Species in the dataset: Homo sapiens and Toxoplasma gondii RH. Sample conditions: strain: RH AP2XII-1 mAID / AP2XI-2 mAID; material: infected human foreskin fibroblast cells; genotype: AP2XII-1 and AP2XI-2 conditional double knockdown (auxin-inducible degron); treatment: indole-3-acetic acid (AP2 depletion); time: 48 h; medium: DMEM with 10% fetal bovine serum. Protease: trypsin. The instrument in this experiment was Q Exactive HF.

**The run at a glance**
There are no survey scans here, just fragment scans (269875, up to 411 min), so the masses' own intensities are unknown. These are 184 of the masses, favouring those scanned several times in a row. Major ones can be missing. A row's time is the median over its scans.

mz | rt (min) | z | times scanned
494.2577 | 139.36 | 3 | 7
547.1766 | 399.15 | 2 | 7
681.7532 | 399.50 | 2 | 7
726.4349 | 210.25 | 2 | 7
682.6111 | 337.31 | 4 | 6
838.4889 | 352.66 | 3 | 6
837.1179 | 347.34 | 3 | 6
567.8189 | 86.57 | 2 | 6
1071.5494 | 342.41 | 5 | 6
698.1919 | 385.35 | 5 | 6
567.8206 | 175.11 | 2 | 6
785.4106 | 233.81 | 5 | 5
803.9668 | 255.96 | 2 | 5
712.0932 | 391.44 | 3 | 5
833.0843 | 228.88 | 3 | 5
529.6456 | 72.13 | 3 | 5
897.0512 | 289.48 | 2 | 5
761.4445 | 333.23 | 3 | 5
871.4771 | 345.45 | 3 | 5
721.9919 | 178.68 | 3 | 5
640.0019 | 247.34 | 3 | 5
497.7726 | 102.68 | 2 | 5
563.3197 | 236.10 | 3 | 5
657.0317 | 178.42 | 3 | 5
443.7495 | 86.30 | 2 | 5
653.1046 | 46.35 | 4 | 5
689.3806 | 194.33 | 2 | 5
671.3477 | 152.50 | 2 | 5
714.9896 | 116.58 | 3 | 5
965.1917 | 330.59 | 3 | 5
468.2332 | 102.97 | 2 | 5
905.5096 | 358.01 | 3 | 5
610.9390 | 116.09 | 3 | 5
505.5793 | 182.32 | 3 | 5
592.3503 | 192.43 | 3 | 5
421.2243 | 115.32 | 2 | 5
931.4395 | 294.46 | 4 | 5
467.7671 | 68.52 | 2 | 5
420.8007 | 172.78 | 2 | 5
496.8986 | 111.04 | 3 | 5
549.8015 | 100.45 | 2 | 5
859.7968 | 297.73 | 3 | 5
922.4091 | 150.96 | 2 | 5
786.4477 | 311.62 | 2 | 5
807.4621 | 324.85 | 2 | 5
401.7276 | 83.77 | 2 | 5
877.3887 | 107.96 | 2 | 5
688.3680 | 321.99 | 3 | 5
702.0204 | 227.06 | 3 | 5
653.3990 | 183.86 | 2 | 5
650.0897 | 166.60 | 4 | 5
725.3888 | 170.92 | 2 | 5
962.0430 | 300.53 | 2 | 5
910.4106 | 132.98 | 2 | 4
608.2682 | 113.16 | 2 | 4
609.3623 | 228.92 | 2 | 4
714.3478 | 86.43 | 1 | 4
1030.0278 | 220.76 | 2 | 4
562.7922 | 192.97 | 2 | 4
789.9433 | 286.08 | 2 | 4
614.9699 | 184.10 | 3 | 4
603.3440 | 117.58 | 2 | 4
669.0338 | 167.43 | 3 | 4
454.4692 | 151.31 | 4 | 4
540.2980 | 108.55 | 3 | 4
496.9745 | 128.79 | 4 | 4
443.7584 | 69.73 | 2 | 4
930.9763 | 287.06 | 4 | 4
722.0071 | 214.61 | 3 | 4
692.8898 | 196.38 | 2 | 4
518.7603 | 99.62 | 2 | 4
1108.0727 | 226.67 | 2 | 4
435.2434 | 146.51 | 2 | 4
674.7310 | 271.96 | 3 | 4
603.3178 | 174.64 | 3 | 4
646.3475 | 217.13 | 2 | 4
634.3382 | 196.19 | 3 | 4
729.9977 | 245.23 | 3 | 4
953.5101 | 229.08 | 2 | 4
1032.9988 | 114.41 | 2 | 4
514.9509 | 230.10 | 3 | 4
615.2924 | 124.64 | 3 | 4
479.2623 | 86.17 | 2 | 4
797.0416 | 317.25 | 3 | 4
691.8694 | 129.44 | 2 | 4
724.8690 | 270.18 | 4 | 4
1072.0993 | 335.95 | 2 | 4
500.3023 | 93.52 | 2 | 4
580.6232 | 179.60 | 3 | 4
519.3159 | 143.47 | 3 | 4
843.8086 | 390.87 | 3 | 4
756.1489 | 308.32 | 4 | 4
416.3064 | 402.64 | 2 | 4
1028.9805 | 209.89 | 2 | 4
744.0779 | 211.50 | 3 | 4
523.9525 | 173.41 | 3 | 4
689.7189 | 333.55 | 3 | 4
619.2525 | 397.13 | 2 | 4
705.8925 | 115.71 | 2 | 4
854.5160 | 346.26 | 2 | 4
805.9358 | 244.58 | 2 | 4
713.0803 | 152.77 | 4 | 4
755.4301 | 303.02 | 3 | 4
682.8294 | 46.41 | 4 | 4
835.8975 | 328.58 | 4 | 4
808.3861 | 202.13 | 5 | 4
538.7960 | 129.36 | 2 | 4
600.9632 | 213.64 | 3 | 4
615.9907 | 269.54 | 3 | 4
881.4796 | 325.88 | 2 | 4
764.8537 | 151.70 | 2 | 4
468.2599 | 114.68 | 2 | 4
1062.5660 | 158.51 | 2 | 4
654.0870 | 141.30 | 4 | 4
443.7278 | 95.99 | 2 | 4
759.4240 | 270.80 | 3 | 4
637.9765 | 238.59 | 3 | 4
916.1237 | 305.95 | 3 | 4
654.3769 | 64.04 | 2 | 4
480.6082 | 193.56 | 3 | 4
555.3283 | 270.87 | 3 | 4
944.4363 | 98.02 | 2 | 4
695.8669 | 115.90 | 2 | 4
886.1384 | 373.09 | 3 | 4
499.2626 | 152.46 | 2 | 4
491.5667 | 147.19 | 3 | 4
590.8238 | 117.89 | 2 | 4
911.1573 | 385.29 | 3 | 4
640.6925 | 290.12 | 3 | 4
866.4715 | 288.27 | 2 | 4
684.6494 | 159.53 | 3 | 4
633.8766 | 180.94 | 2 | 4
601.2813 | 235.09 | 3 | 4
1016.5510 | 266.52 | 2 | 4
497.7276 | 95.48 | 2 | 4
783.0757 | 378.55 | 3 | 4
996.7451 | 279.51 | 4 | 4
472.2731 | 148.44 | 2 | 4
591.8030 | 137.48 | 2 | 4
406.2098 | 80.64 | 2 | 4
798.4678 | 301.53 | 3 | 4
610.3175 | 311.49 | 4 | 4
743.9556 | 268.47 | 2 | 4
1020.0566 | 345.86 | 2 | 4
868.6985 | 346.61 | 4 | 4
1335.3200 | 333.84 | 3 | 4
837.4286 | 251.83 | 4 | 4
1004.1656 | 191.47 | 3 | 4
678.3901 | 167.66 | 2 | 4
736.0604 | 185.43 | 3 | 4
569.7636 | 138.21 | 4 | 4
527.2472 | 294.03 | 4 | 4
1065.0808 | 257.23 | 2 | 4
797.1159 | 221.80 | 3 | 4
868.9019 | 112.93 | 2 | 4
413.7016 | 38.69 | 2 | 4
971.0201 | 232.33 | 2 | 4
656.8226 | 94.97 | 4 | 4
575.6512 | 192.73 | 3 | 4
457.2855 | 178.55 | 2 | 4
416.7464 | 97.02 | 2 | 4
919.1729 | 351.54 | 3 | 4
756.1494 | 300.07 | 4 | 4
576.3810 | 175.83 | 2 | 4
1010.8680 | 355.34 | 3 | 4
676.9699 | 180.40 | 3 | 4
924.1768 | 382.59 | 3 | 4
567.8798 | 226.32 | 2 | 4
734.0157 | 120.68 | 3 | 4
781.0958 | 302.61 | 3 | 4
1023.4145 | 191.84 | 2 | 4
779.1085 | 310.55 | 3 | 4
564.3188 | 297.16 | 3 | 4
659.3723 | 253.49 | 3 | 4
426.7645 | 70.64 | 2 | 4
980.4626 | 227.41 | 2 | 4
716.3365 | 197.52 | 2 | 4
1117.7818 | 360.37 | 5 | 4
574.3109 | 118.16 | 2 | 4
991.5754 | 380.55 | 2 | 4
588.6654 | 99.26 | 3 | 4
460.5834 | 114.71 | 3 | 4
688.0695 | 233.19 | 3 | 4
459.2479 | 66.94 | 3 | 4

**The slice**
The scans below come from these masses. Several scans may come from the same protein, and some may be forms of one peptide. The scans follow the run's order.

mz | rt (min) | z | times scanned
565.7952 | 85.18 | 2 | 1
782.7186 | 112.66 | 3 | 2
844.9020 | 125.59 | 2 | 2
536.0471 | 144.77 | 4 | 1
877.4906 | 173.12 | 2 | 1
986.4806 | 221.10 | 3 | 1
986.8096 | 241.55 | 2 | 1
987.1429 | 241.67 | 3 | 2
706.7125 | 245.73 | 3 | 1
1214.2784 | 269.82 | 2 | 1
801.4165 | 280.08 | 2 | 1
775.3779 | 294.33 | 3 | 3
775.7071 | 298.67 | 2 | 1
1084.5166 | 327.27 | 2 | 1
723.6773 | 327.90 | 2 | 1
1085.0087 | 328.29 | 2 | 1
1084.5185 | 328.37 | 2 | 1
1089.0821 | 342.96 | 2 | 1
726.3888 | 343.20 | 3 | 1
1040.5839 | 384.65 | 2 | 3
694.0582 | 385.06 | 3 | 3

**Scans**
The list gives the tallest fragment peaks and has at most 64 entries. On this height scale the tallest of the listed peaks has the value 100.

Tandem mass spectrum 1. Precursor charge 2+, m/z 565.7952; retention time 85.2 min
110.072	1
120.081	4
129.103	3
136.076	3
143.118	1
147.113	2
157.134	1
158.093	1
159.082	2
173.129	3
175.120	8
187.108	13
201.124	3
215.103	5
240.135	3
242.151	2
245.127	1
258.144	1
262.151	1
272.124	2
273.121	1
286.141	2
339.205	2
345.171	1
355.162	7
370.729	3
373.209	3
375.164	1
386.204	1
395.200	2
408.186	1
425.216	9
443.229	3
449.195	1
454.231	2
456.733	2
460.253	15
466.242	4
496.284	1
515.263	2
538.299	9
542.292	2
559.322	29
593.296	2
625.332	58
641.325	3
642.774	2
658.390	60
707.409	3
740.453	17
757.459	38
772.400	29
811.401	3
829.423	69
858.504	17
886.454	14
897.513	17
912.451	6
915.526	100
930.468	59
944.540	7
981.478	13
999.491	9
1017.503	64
Best candidate: LSTGFSIYSR (confident)
Ion assignments: [(829.423, "y7"), (1017.503, "y9"), (930.468, "y8"), (625.332, "y5"), (772.400, "y6"), (999.491, "y9-18"), (425.216, "y3"), (538.299, "y4"), (175.120, "y1"), (912.451, "y8-18"), (120.081, "imm. F"), (173.129, "a2"), (201.124, "b2"), (136.076, "imm. Y"), (593.296, "b6"), (456.733, "y8-18^2"), (262.151, "y2"), (408.186, "y3-17"), (245.127, "y2-17"), (158.093, "y1-17")]

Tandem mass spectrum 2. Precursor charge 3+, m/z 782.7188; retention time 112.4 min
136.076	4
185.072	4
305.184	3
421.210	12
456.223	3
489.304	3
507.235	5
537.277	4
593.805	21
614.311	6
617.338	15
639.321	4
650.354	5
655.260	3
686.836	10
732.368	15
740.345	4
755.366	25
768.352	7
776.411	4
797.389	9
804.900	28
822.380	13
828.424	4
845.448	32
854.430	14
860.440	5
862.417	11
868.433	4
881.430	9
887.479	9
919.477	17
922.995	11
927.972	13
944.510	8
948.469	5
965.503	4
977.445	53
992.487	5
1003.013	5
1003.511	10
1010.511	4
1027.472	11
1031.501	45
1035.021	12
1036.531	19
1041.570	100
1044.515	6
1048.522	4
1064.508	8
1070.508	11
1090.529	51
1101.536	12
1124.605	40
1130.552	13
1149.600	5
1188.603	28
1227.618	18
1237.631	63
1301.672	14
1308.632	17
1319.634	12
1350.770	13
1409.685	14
Best candidate: YNC[+57.0215]AGTGAHLIM[+15.9949]PVLDNQISR (confident)
Ion assignments: [(1041.570, "y9"), (977.445, "b18-18^2"), (1124.605, "y10-64"), (845.448, "y7"), (1188.603, "y10"), (919.477, "y17^2"), (617.338, "y5"), (732.368, "y6"), (1301.672, "y11"), (1350.770, "y12-64"), (1035.021, "y19^2"), (1003.511, "y19-64^2 iso1"), (887.479, "y17-64^2"), (944.510, "y8"), (1003.013, "y19-64^2"), (136.076, "imm. Y"), (776.411, "y13^2"), (828.424, "y7-17")]

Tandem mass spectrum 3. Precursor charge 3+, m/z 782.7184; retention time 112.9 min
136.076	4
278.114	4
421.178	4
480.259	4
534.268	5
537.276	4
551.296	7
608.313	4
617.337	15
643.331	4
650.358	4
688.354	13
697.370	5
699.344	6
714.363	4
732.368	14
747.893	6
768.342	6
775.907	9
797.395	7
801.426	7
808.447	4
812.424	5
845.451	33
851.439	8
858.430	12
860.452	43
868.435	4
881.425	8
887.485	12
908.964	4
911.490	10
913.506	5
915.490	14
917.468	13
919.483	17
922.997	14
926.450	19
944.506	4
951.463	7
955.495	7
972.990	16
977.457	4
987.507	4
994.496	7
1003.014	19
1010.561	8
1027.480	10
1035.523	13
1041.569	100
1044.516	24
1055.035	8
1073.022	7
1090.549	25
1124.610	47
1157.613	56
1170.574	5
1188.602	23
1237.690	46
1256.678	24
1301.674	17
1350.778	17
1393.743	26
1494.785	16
Same precursor as scan 2. Recurring here: that scan's y5, y6, y7, y8, y9, y10, y11 and y17^2.
Best candidate: YNC[+57.0215]AGTGAHLIM[+15.9949]PVLDNQISR (fairly confident)
Ion assignments: [(1041.569, "y9"), (1124.610, "y10-64"), (1237.690, "y11-64"), (845.451, "y7"), (1188.602, "y10"), (1301.674, "y11"), (919.483, "y17^2"), (1350.778, "y12-64"), (617.337, "y5"), (732.368, "y6"), (887.485, "y17-64^2"), (977.457, "b18-18^2"), (944.506, "y8"), (278.114, "b2"), (136.076, "imm. Y"), (714.363, "y6-18")]

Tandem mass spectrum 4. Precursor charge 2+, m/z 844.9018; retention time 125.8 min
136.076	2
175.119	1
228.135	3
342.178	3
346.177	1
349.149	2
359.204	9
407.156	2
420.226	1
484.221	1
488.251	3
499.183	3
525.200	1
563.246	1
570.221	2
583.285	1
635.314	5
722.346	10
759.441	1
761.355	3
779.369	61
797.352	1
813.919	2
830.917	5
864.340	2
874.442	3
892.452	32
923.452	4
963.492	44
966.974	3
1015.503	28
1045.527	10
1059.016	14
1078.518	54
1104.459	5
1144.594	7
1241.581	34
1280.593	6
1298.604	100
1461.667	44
Best candidate: GAVYGYDAIGSFEPSR (confident)
Ion assignments: [(1298.604, "y12"), (779.369, "y7"), (1078.518, "y10"), (963.492, "y9"), (1461.667, "y13"), (1241.581, "y11"), (892.452, "y8"), (722.346, "y6"), (359.204, "y3"), (1280.593, "y12-18"), (635.314, "y5"), (342.178, "y3-17"), (499.183, "YGYD internal"), (228.135, "b3"), (761.355, "y7-18"), (488.251, "y4"), (874.442, "y8-18"), (136.076, "imm. Y"), (407.156, "GYDA internal"), (175.119, "y1"), (797.352, "b8")]

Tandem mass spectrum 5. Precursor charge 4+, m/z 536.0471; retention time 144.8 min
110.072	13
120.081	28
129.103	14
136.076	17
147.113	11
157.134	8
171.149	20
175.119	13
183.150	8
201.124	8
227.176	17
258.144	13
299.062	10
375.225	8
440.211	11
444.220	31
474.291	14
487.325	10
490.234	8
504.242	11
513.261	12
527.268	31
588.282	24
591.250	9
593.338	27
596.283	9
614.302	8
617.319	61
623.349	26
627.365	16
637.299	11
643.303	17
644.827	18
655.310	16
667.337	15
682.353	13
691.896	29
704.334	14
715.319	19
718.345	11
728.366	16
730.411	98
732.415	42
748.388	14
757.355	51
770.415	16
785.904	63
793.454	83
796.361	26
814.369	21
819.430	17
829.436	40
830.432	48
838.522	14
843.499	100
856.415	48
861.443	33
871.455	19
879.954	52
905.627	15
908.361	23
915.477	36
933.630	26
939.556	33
Best candidate: VVLATSGMEADKTTLHNLLK (confident)
Ion assignments: [(785.904, "y14^2"), (879.954, "y16^2"), (829.436, "y15^2"), (915.477, "y17^2"), (939.556, "y8"), (691.896, "y12^2"), (171.149, "a2"), (871.455, "y16-17^2"), (819.430, "b16-17^2"), (627.365, "y11^2"), (748.388, "y13-18^2"), (129.103, "y1-18"), (838.522, "y7"), (110.072, "imm. H"), (147.113, "y1"), (487.325, "y4")]

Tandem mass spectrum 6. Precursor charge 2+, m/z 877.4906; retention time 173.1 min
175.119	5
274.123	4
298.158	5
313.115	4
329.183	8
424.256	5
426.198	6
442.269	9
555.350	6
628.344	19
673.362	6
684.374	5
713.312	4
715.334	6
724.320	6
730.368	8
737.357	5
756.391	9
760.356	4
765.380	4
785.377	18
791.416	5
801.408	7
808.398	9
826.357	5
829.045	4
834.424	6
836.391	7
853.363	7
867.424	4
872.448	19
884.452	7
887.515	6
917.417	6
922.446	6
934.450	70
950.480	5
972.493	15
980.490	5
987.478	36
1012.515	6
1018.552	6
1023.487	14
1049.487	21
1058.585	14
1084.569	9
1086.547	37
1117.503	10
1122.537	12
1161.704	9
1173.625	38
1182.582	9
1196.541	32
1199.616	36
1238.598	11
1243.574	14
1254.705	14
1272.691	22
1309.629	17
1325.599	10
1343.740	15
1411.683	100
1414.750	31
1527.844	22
Best candidate: ILSQLLVDAAGNSVEPK (confident)
Ion assignments: [(1086.547, "y11"), (1199.616, "y12"), (987.478, "y10"), (872.448, "y9"), (442.269, "b4"), (1182.582, "y12-17"), (730.368, "y7"), (329.183, "LSQ internal"), (801.408, "y8"), (555.350, "b5"), (673.362, "y6"), (424.256, "b4-18")]

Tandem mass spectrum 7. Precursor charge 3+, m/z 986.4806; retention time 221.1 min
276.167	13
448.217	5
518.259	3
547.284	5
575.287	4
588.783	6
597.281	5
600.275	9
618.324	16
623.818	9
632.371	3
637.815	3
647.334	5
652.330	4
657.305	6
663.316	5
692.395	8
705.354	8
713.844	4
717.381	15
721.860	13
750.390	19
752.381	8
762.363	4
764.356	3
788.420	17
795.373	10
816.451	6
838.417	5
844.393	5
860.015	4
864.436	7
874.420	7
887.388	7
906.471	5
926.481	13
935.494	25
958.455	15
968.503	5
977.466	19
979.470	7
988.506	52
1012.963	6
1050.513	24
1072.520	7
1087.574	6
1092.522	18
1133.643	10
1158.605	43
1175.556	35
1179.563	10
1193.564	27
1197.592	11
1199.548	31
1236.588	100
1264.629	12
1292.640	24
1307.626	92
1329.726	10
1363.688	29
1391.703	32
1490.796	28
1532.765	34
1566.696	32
Best candidate: RFSPYVNNGGTVVC[+57.0215]VAGEDFAVAVGDTR (confident)
Ion assignments: [(1236.588, "y12"), (1307.626, "y13"), (1175.556, "b11-18"), (1566.696, "y15"), (1391.703, "b13"), (1193.564, "b11"), (935.494, "y9"), (1292.640, "b12"), (1050.513, "y10"), (750.390, "b6"), (1092.522, "b10"), (788.420, "y8"), (618.324, "y6"), (717.381, "y7"), (276.167, "y2"), (1179.563, "y11"), (874.420, "y17-17^2"), (864.436, "b7"), (588.783, "b11-17^2"), (597.281, "b11^2"), (448.217, "y4"), (547.284, "y5"), (518.259, "b9^2"), (637.815, "b12-18^2")]

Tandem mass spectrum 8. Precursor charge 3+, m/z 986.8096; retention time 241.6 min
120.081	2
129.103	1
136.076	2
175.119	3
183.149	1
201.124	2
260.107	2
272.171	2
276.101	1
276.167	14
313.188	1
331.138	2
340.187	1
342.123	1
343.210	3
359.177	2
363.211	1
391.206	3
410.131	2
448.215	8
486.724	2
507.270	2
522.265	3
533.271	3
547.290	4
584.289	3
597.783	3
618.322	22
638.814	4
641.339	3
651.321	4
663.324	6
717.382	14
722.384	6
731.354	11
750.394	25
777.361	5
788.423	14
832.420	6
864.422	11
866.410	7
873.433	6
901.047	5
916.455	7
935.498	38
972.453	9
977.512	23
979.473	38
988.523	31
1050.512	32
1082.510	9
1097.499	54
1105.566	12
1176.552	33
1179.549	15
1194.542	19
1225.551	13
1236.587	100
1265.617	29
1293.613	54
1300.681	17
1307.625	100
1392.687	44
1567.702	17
Relative to scan 7, this peptide measures about 0.99 Da heavier. Shared peaks include scan 7's y6, y7, y8, y9, y10, y11, y12 and y13. Moved by the same mass, divided by the ion's charge: scan 7's b11 to 1194.542, b11^2 to 597.783, b12 to 1293.613, b13 to 1392.687.
Best candidate: RFSPYVNN[+0.9840]GGTVVC[+57.0215]VAGEDFAVAVGDTR (confident)
Ion assignments: [(1236.587, "y12"), (1307.625, "y13"), (1293.613, "b12"), (1392.687, "b13"), (979.473, "b8"), (935.498, "y9"), (1176.552, "b11-18"), (1050.512, "y10"), (750.394, "b6"), (618.322, "y6"), (1194.542, "b11"), (1179.549, "y11"), (717.382, "y7"), (276.167, "y2"), (788.423, "y8"), (864.422, "b7"), (448.215, "y4"), (651.321, "b5"), (547.290, "y5"), (391.206, "b3"), (597.783, "b11^2"), (175.119, "y1"), (136.076, "imm. Y"), (260.107, "VC[+57.0215] internal"), (359.177, "VVC[+57.0215] internal"), (120.081, "imm. F"), (201.124, "TV internal"), (363.211, "a3")]

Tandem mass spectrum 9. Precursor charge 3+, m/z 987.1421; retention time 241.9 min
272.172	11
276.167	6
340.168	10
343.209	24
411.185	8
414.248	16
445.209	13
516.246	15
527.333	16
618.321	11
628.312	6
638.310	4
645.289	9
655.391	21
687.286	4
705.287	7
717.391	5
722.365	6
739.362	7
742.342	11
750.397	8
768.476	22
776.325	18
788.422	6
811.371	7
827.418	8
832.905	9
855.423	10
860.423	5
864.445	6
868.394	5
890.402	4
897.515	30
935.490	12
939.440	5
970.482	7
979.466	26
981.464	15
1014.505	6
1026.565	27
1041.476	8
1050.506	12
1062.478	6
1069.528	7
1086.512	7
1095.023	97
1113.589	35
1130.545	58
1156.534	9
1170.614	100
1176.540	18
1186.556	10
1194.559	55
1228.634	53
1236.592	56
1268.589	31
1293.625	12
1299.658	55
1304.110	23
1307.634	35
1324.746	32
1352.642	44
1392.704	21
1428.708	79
Best candidate: RFSPYVNN[+0.9840]GGTVVC[+57.0215]VAGEDFAVAVGDTR at M+1 (fairly confident)
Ion assignments: [(1236.592, "y12"), (1194.559, "b11"), (1307.634, "y13"), (979.466, "b8"), (1392.704, "b13"), (1176.540, "b11-18"), (981.464, "y20-18^2"), (1293.625, "b12"), (935.490, "y9"), (618.321, "y6"), (750.397, "b6"), (788.422, "y8"), (864.445, "b7"), (276.167, "y2"), (717.391, "y7"), (638.310, "b12-18^2")]

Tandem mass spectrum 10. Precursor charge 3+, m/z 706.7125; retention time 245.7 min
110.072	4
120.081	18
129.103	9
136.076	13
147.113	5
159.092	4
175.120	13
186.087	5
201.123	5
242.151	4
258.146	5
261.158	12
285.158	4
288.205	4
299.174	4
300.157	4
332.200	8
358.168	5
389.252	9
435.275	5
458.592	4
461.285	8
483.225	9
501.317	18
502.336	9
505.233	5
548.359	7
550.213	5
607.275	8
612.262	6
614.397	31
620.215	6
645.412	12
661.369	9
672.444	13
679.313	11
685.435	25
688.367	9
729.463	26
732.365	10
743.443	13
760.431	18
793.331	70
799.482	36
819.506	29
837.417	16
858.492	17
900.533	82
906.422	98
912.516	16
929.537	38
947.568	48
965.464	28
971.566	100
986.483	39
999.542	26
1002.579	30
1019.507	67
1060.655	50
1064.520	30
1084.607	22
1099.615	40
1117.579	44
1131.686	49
Best candidate: KDTFDADLLQATNAINLVR (confident)
Ion assignments: [(971.566, "y9"), (906.422, "b8"), (900.533, "y8"), (793.331, "b7"), (1019.507, "b9"), (1099.615, "y10"), (799.482, "y7"), (614.397, "y5"), (685.435, "y6"), (120.081, "imm. F"), (501.317, "y4"), (175.120, "y1"), (607.275, "b5"), (186.087, "NA internal"), (300.157, "ADL internal"), (242.151, "LQ internal"), (299.174, "NAI internal")]

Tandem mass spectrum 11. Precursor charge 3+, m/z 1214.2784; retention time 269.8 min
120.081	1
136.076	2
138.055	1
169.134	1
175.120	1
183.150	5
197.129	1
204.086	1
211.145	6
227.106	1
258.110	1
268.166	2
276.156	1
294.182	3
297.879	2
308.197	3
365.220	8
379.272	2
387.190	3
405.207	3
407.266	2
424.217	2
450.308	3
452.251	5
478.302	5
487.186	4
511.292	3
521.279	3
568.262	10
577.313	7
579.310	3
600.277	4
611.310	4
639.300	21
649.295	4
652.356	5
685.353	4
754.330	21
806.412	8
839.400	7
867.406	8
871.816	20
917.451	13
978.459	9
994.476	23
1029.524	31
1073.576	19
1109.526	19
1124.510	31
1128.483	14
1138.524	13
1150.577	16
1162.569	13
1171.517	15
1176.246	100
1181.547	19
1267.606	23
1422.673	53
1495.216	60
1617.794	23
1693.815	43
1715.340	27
Best candidate: LPPVASSPTVAAATTEVSHEATVNAIQELDAYEEK at M+2 (fairly confident)
Ion assignments: [(1422.673, "y12"), (1693.815, "y15"), (1124.510, "y9"), (1617.794, "b32^2"), (754.330, "y6"), (639.300, "y5"), (568.262, "y4"), (365.220, "PPVA internal"), (867.406, "y7"), (211.145, "b2"), (183.150, "a2"), (478.302, "b5"), (452.251, "PPVAS internal"), (652.356, "b7"), (450.308, "a5"), (294.182, "PPV internal"), (308.197, "b3"), (387.190, "y3-18"), (268.166, "PVA internal"), (407.266, "b4"), (379.272, "a4"), (136.076, "imm. Y"), (276.156, "y2")]

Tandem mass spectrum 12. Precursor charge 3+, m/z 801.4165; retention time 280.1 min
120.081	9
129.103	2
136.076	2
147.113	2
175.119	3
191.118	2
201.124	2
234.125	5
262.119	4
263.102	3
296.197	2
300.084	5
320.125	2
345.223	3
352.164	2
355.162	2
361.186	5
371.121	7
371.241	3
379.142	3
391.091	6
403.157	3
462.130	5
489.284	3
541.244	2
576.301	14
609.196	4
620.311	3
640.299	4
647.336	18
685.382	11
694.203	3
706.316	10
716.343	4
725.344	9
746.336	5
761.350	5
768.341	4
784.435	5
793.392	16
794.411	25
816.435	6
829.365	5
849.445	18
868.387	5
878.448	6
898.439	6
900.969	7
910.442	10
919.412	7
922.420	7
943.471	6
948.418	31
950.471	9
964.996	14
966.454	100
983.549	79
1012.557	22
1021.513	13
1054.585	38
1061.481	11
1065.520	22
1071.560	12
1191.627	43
Best candidate: NFVLETLSC[+57.0215]FHAPLSSVEPVR (fairly confident)
Ion assignments: [(983.549, "y9"), (1054.585, "y10"), (793.392, "y14^2"), (1021.513, "y18^2"), (120.081, "imm. F"), (943.471, "b17-17^2"), (361.186, "b3"), (234.125, "a2"), (262.119, "b2"), (175.119, "y1"), (371.241, "y3")]

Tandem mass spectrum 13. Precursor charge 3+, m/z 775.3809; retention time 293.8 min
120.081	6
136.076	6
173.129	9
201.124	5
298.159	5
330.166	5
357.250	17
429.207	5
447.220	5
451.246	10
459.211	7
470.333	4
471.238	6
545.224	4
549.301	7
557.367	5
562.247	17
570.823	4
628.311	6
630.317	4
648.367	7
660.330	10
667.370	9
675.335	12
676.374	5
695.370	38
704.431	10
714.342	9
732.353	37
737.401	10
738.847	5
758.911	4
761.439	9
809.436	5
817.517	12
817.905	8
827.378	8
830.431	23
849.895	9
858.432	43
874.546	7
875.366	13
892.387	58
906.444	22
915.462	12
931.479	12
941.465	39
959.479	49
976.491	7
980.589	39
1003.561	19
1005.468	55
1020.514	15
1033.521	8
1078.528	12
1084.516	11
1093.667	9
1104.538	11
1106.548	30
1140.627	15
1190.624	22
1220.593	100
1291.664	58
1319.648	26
Best candidate: RFFPFYTFNVLC[+57.0215]GIDENGK (confident)
Ion assignments: [(1220.593, "b9"), (892.387, "y8"), (1291.664, "a10"), (1005.468, "y9"), (959.479, "b7"), (858.432, "b6"), (941.465, "b7-18"), (695.370, "b5"), (732.353, "y7"), (1106.548, "b8"), (1319.648, "b10"), (830.431, "a6"), (562.247, "y5"), (875.366, "y8-17"), (931.479, "a7"), (675.335, "y6"), (1104.538, "y10"), (1084.516, "y18^2"), (660.330, "b10^2"), (451.246, "b3"), (667.370, "a5"), (714.342, "y7-18"), (120.081, "imm. F"), (471.238, "b7-18^2"), (136.076, "imm. Y"), (429.207, "y4-18"), (447.220, "y4"), (545.224, "y5-17")]

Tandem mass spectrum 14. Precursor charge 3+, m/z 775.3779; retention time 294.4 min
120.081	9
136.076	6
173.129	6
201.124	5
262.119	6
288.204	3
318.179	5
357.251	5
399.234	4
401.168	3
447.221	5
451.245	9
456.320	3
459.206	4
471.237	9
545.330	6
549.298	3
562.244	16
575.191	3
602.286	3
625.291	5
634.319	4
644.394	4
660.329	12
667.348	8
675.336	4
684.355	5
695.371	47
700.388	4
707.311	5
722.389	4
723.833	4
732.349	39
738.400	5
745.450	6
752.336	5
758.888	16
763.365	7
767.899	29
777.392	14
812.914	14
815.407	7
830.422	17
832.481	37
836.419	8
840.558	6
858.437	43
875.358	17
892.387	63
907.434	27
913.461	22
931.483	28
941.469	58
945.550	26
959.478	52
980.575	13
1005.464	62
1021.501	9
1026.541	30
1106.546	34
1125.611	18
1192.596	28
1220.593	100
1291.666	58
Same precursor as scan 13. The peaks in common include scan 13's b9, b10^2, y4, y5, y6, y7, y8 and y9.
Best candidate: RFFPFYTFNVLC[+57.0215]GIDENGK (confident)
Ion assignments: [(1220.593, "b9"), (892.387, "y8"), (1005.464, "y9"), (941.469, "b7-18"), (959.478, "b7"), (695.371, "b5"), (858.437, "b6"), (732.349, "y7"), (1106.546, "b8"), (1192.596, "a9"), (931.483, "a7"), (875.358, "y8-17"), (562.244, "y5"), (660.329, "b10^2"), (120.081, "imm. F"), (451.245, "b3"), (471.237, "b7-18^2"), (136.076, "imm. Y"), (262.119, "FN internal"), (447.221, "y4"), (318.179, "y3"), (675.336, "y6"), (602.286, "b9-17^2")]

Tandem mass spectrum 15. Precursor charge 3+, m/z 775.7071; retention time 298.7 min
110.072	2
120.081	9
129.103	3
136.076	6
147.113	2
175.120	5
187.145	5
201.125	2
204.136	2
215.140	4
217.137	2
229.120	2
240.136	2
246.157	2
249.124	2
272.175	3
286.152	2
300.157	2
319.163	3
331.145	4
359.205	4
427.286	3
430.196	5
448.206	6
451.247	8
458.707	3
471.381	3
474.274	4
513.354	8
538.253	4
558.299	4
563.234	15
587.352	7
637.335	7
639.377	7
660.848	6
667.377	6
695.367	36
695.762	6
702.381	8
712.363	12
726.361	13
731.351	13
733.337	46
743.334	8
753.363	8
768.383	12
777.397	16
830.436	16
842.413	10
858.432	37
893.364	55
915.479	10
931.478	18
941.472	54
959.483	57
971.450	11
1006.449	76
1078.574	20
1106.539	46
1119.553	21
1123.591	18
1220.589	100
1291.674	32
Relative to scan 13, the neutral mass is about 0.98 Da heavier. Shared peaks include scan 13's b3, b5, b6, b7, b8 and b9. Shifted by that mass: that scan's y4 to 448.206, y5 to 563.234, y7 to 733.337, y8 to 893.364, y9 to 1006.449.
Best candidate: RFFPFYTFNVLC[+57.0215]GIDEN[+0.9840]GK (confident)
Ion assignments: [(1220.589, "b9"), (1006.449, "y9"), (959.483, "b7"), (893.364, "y8"), (941.472, "b7-18"), (1106.539, "b8"), (733.337, "y7"), (858.432, "b6"), (695.367, "b5"), (830.436, "a6"), (563.234, "y5"), (120.081, "imm. F"), (451.247, "b3"), (136.076, "imm. Y"), (448.206, "y4"), (667.377, "a5"), (430.196, "y4-18"), (331.145, "LC[+57.0215]G internal"), (474.274, "FNVL internal"), (129.103, "y1-18"), (319.163, "y3"), (204.136, "y2"), (249.124, "TF internal"), (229.120, "ID internal"), (201.125, "ID-28 internal"), (147.113, "y1")]

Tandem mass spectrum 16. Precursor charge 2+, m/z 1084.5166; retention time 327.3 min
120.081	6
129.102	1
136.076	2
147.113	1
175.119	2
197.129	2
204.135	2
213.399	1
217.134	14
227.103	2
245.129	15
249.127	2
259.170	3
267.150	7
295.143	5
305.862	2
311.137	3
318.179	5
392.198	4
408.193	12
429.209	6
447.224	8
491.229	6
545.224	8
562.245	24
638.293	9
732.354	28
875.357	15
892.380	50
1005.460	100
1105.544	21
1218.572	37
Compared with scan 14, the neutral mass is about 156.09 Da lighter. Recurring here: that scan's y3, y4, y5, y7, y8 and y9. Shifted by that mass: scan 14's b3 to 295.143 (b2 here).
Best candidate: FFPFYTFNVLC[+57.0215]GIDENGK (confident)
Ion assignments: [(1005.460, "y9"), (892.380, "y8"), (1218.572, "y11"), (732.354, "y7"), (562.245, "y5"), (875.357, "y8-17"), (245.129, "FP internal"), (217.134, "FP-28 internal"), (408.193, "PFY internal"), (545.224, "y5-17"), (447.224, "y4"), (267.150, "a2"), (120.081, "imm. F"), (429.209, "y4-18"), (295.143, "b2"), (318.179, "y3"), (392.198, "b3"), (311.137, "FY internal"), (136.076, "imm. Y"), (204.135, "y2"), (129.102, "y1-18"), (147.113, "y1")]

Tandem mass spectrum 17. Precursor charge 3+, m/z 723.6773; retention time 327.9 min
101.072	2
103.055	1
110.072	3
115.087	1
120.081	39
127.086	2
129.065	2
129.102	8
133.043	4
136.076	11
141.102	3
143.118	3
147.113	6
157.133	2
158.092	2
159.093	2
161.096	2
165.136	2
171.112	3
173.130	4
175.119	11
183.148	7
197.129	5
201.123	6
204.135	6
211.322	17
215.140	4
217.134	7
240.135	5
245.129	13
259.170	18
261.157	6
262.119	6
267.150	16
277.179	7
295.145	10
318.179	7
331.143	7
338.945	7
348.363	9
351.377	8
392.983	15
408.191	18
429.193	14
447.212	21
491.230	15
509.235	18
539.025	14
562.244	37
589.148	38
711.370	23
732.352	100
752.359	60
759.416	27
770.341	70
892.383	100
Best candidate: FFPFYTFNVLC[+57.0215]GIDENGK at M+1 (leaning) or FFPFYTFN[+0.9840]VLC[+57.0215]GIDENGK (doubtful)
Ion assignments for the leading candidate: [(732.352, "y7"), (892.383, "y8"), (120.081, "imm. F"), (562.244, "y5"), (408.191, "PFY internal"), (267.150, "a2"), (245.129, "FP internal"), (136.076, "imm. Y"), (295.145, "b2"), (129.102, "y1-18"), (331.143, "LC[+57.0215]G internal"), (217.134, "FP-28 internal"), (318.179, "y3"), (262.119, "FN internal"), (204.135, "y2"), (147.113, "y1"), (133.043, "imm. C(cam)"), (171.112, "GI internal"), (143.118, "GI-28 internal")]

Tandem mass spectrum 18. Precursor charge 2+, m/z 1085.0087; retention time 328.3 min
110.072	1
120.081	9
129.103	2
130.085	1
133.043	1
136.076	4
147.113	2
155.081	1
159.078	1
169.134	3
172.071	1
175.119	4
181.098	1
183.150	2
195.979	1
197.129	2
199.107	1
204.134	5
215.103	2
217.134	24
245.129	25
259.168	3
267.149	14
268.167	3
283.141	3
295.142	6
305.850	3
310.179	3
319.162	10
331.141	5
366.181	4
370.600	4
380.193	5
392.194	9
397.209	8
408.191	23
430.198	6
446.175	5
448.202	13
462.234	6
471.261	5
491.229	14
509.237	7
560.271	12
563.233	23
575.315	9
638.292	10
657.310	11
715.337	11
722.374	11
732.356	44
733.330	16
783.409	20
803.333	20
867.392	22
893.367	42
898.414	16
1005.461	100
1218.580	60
Against scan 16, this peptide measures about 0.98 Da heavier. Shared peaks include scan 16's b2, b3, y1 and y2. Moved by the same mass: scan 16's y3 to 319.162, y4 to 448.202, y5 to 563.233, y7 to 733.330, y8 to 893.367.
Best candidate: FFPFYTFNVLC[+57.0215]GIDEN[+0.9840]GK (confident)
Ion assignments: [(893.367, "y8"), (563.233, "y5"), (408.191, "PFY internal"), (733.330, "y7"), (267.149, "a2"), (448.202, "y4"), (715.337, "y7-18"), (319.162, "y3"), (120.081, "imm. F"), (392.194, "b3"), (509.237, "PFYT internal"), (430.198, "y4-18"), (295.142, "b2"), (462.234, "TFNV internal"), (331.141, "LC[+57.0215]G internal"), (204.134, "y2"), (136.076, "imm. Y"), (147.113, "y1"), (129.103, "y1-18"), (130.085, "y1-17"), (133.043, "imm. C(cam)")]

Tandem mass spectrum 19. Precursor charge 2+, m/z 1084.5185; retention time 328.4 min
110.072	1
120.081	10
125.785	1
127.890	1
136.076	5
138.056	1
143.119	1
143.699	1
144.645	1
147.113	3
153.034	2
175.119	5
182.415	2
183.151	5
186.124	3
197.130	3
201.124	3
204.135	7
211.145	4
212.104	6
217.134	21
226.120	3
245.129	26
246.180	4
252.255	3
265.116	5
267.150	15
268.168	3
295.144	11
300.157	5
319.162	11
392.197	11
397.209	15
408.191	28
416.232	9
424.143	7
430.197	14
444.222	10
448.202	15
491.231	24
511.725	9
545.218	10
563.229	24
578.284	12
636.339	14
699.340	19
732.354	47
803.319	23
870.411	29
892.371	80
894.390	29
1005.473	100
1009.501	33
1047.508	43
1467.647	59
The same precursor as scan 16. The peaks in common include that scan's b2, b3, y1, y2, y7, y8 and y9.
Best candidate: FFPFYTFNVLC[+57.0215]GIDENGK (fairly confident)
Ion assignments: [(1005.473, "y9"), (892.371, "y8"), (732.354, "y7"), (408.191, "PFY internal"), (267.150, "a2"), (430.197, "y4-17"), (392.197, "b3"), (295.144, "b2"), (120.081, "imm. F"), (545.218, "y5-17"), (204.135, "y2"), (136.076, "imm. Y"), (186.124, "y2-18"), (147.113, "y1")]

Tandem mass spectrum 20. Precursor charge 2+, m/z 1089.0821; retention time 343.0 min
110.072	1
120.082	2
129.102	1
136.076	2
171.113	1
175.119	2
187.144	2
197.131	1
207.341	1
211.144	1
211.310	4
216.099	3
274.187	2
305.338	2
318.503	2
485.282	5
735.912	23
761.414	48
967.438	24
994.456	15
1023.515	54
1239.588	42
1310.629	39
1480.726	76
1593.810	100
Best candidate: GIVSQVIGLATDFDGTVTEVR (confident)
Ion assignments: [(1593.810, "y15"), (1480.726, "y14"), (1023.515, "y9"), (761.414, "y7"), (1239.588, "y11"), (1310.629, "y12"), (485.282, "b5"), (216.099, "SQ internal"), (175.119, "y1"), (274.187, "y2"), (120.082, "imm. F"), (171.113, "b2")]

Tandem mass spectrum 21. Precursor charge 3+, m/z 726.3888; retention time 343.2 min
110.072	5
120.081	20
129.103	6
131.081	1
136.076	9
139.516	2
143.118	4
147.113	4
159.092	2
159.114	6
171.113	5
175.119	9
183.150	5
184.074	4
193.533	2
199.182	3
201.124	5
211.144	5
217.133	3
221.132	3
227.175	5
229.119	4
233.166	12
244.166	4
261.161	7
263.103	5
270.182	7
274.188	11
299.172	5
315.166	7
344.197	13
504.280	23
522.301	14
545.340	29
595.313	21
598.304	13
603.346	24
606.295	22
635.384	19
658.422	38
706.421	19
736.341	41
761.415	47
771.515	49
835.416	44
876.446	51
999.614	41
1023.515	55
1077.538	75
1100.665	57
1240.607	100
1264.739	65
Same neutral mass as scan 20, at another charge and at about the same time. Shared peaks include scan 20's b2, y1, y2, y7 and y9.
Best candidate: GIVSQVIGLATDFDGTVTEVR (fairly confident)
Ion assignments: [(1023.515, "y9"), (876.446, "y8"), (761.415, "y7"), (603.346, "y5"), (504.280, "y4"), (120.081, "imm. F"), (274.188, "y2"), (175.119, "y1"), (270.182, "b3"), (315.166, "VSQ internal"), (171.113, "b2"), (143.118, "a2")]

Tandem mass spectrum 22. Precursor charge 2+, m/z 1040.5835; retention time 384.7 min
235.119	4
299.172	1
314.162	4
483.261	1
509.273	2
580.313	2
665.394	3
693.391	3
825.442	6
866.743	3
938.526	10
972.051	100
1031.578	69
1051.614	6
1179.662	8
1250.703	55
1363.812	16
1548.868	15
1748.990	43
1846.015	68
Best candidate: HPPSLNAIAQLLSTVLYSR (confident)
Ion assignments: [(972.051, "y18^2"), (1031.578, "p-18^2"), (1846.015, "y17"), (1250.703, "y11"), (1748.990, "y16"), (1363.812, "y12"), (1548.868, "y14"), (938.526, "y8"), (1179.662, "y10"), (825.442, "y7"), (1051.614, "y9"), (235.119, "b2"), (314.162, "b3-18"), (509.273, "PPSLN internal"), (299.172, "LNA internal")]

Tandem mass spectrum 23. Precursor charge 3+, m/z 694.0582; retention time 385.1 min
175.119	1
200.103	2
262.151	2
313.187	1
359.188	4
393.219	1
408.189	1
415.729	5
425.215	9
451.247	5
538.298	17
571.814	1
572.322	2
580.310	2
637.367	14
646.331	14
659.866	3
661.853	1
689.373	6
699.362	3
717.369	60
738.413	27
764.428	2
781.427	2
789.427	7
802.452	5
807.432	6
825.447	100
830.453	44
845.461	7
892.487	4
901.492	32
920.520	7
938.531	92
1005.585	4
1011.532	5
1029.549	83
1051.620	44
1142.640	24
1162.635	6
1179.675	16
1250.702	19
The same neutral mass as scan 22, in a different charge state and at about the same time. Recurring here: that scan's y7, y8, y9, y10 and y11.
Best candidate: HPPSLNAIAQLLSTVLYSR (confident)
Ion assignments: [(825.447, "y7"), (938.531, "y8"), (1029.549, "b10"), (717.369, "b7"), (830.453, "b8"), (1051.620, "y9"), (901.492, "b9"), (738.413, "y6"), (1142.640, "b11"), (1250.702, "y11"), (538.298, "y4"), (1179.675, "y10"), (637.367, "y5"), (646.331, "b6"), (425.215, "y3"), (920.520, "y8-18"), (807.432, "y7-18"), (689.373, "a7"), (1011.532, "b10-18"), (451.247, "b9^2"), (415.729, "b8^2"), (802.452, "a8"), (359.188, "b7^2"), (699.362, "b7-18"), (200.103, "AQ internal"), (580.310, "PPSLNA internal"), (262.151, "y2"), (571.814, "b11^2"), (175.119, "y1"), (313.187, "IAQ internal"), (408.189, "y3-17")]

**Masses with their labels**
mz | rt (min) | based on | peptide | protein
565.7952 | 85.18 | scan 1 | LSTGFSIYSR | Proteasome subunit beta type 1 (B9QE58)
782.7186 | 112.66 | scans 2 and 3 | YNC[+57.0215]AGTGAHLIM[+15.9949]PVLDNQISR | Proteasome subunit beta type 1 (B9QE58)
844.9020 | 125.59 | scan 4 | GAVYGYDAIGSFEPSR | Proteasome subunit beta type 1 (B9QE58)
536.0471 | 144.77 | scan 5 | VVLATSGMEADKTTLHNLLK | Proteasome subunit beta type 1 (B9QE58)
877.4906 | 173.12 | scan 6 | ILSQLLVDAAGNSVEPK | Uncharacterized protein (A0A125YTE8)
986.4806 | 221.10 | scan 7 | RFSPYVNNGGTVVC[+57.0215]VAGEDFAVAVGDTR | Proteasome subunit beta type 1 (B9QE58)
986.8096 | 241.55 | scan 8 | RFSPYVNN[+0.9840]GGTVVC[+57.0215]VAGEDFAVAVGDTR | Proteasome subunit beta type 1 (B9QE58)
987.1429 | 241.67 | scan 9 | RFSPYVNN[+0.9840]GGTVVC[+57.0215]VAGEDFAVAVGDTR at M+1 | Proteasome subunit beta type 1 (B9QE58)
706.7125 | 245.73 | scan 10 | KDTFDADLLQATNAINLVR | Uncharacterized protein (A0A125YTE8)
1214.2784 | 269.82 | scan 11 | LPPVASSPTVAAATTEVSHEATVNAIQELDAYEEK at M+2 | Uncharacterized protein (A0A125YTE8)
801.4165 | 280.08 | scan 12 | NFVLETLSC[+57.0215]FHAPLSSVEPVR | Uncharacterized protein (A0A125YTE8)
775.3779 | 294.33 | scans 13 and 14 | RFFPFYTFNVLC[+57.0215]GIDENGK | Proteasome subunit beta type 1 (B9QE58)
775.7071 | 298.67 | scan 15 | RFFPFYTFNVLC[+57.0215]GIDEN[+0.9840]GK | Proteasome subunit beta type 1 (B9QE58)
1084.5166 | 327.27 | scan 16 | FFPFYTFNVLC[+57.0215]GIDENGK | Proteasome subunit beta type 1 (B9QE58)
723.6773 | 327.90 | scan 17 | FFPFYTFNVLC[+57.0215]GIDENGK at M+1 (uncertain) | Proteasome subunit beta type 1 (B9QE58)
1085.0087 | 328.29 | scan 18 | FFPFYTFNVLC[+57.0215]GIDEN[+0.9840]GK | Proteasome subunit beta type 1 (B9QE58)
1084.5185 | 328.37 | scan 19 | FFPFYTFNVLC[+57.0215]GIDENGK | Proteasome subunit beta type 1 (B9QE58)
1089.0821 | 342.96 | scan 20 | GIVSQVIGLATDFDGTVTEVR | Uncharacterized protein (A0A125YTE8)
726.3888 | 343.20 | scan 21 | GIVSQVIGLATDFDGTVTEVR | Uncharacterized protein (A0A125YTE8)
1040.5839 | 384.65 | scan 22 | HPPSLNAIAQLLSTVLYSR | Proteasome subunit beta type 1 (B9QE58)
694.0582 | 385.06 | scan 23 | HPPSLNAIAQLLSTVLYSR | Proteasome subunit beta type 1 (B9QE58)

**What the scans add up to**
- Scans 1, 2, 3, 4, 5, 7, 8, 9, 13, 14, 15, 16, 17, 18, 19, 22 and 23: 8 peptides of Proteasome subunit beta type 1 (TGVEG_290005, B9QE58, Toxoplasma gondii). These scans cover residues 150-187, 199-218 and 230-304 of its 361 residues.
- Scans 6, 10, 11, 12, 20 and 21: 5 peptides of Uncharacterized protein (BN1205_029380, A0A125YTE8, Toxoplasma gondii). These scans cover residues 390-410, 468-488, 552-568, 604-638 and 654-672 of its 980 residues.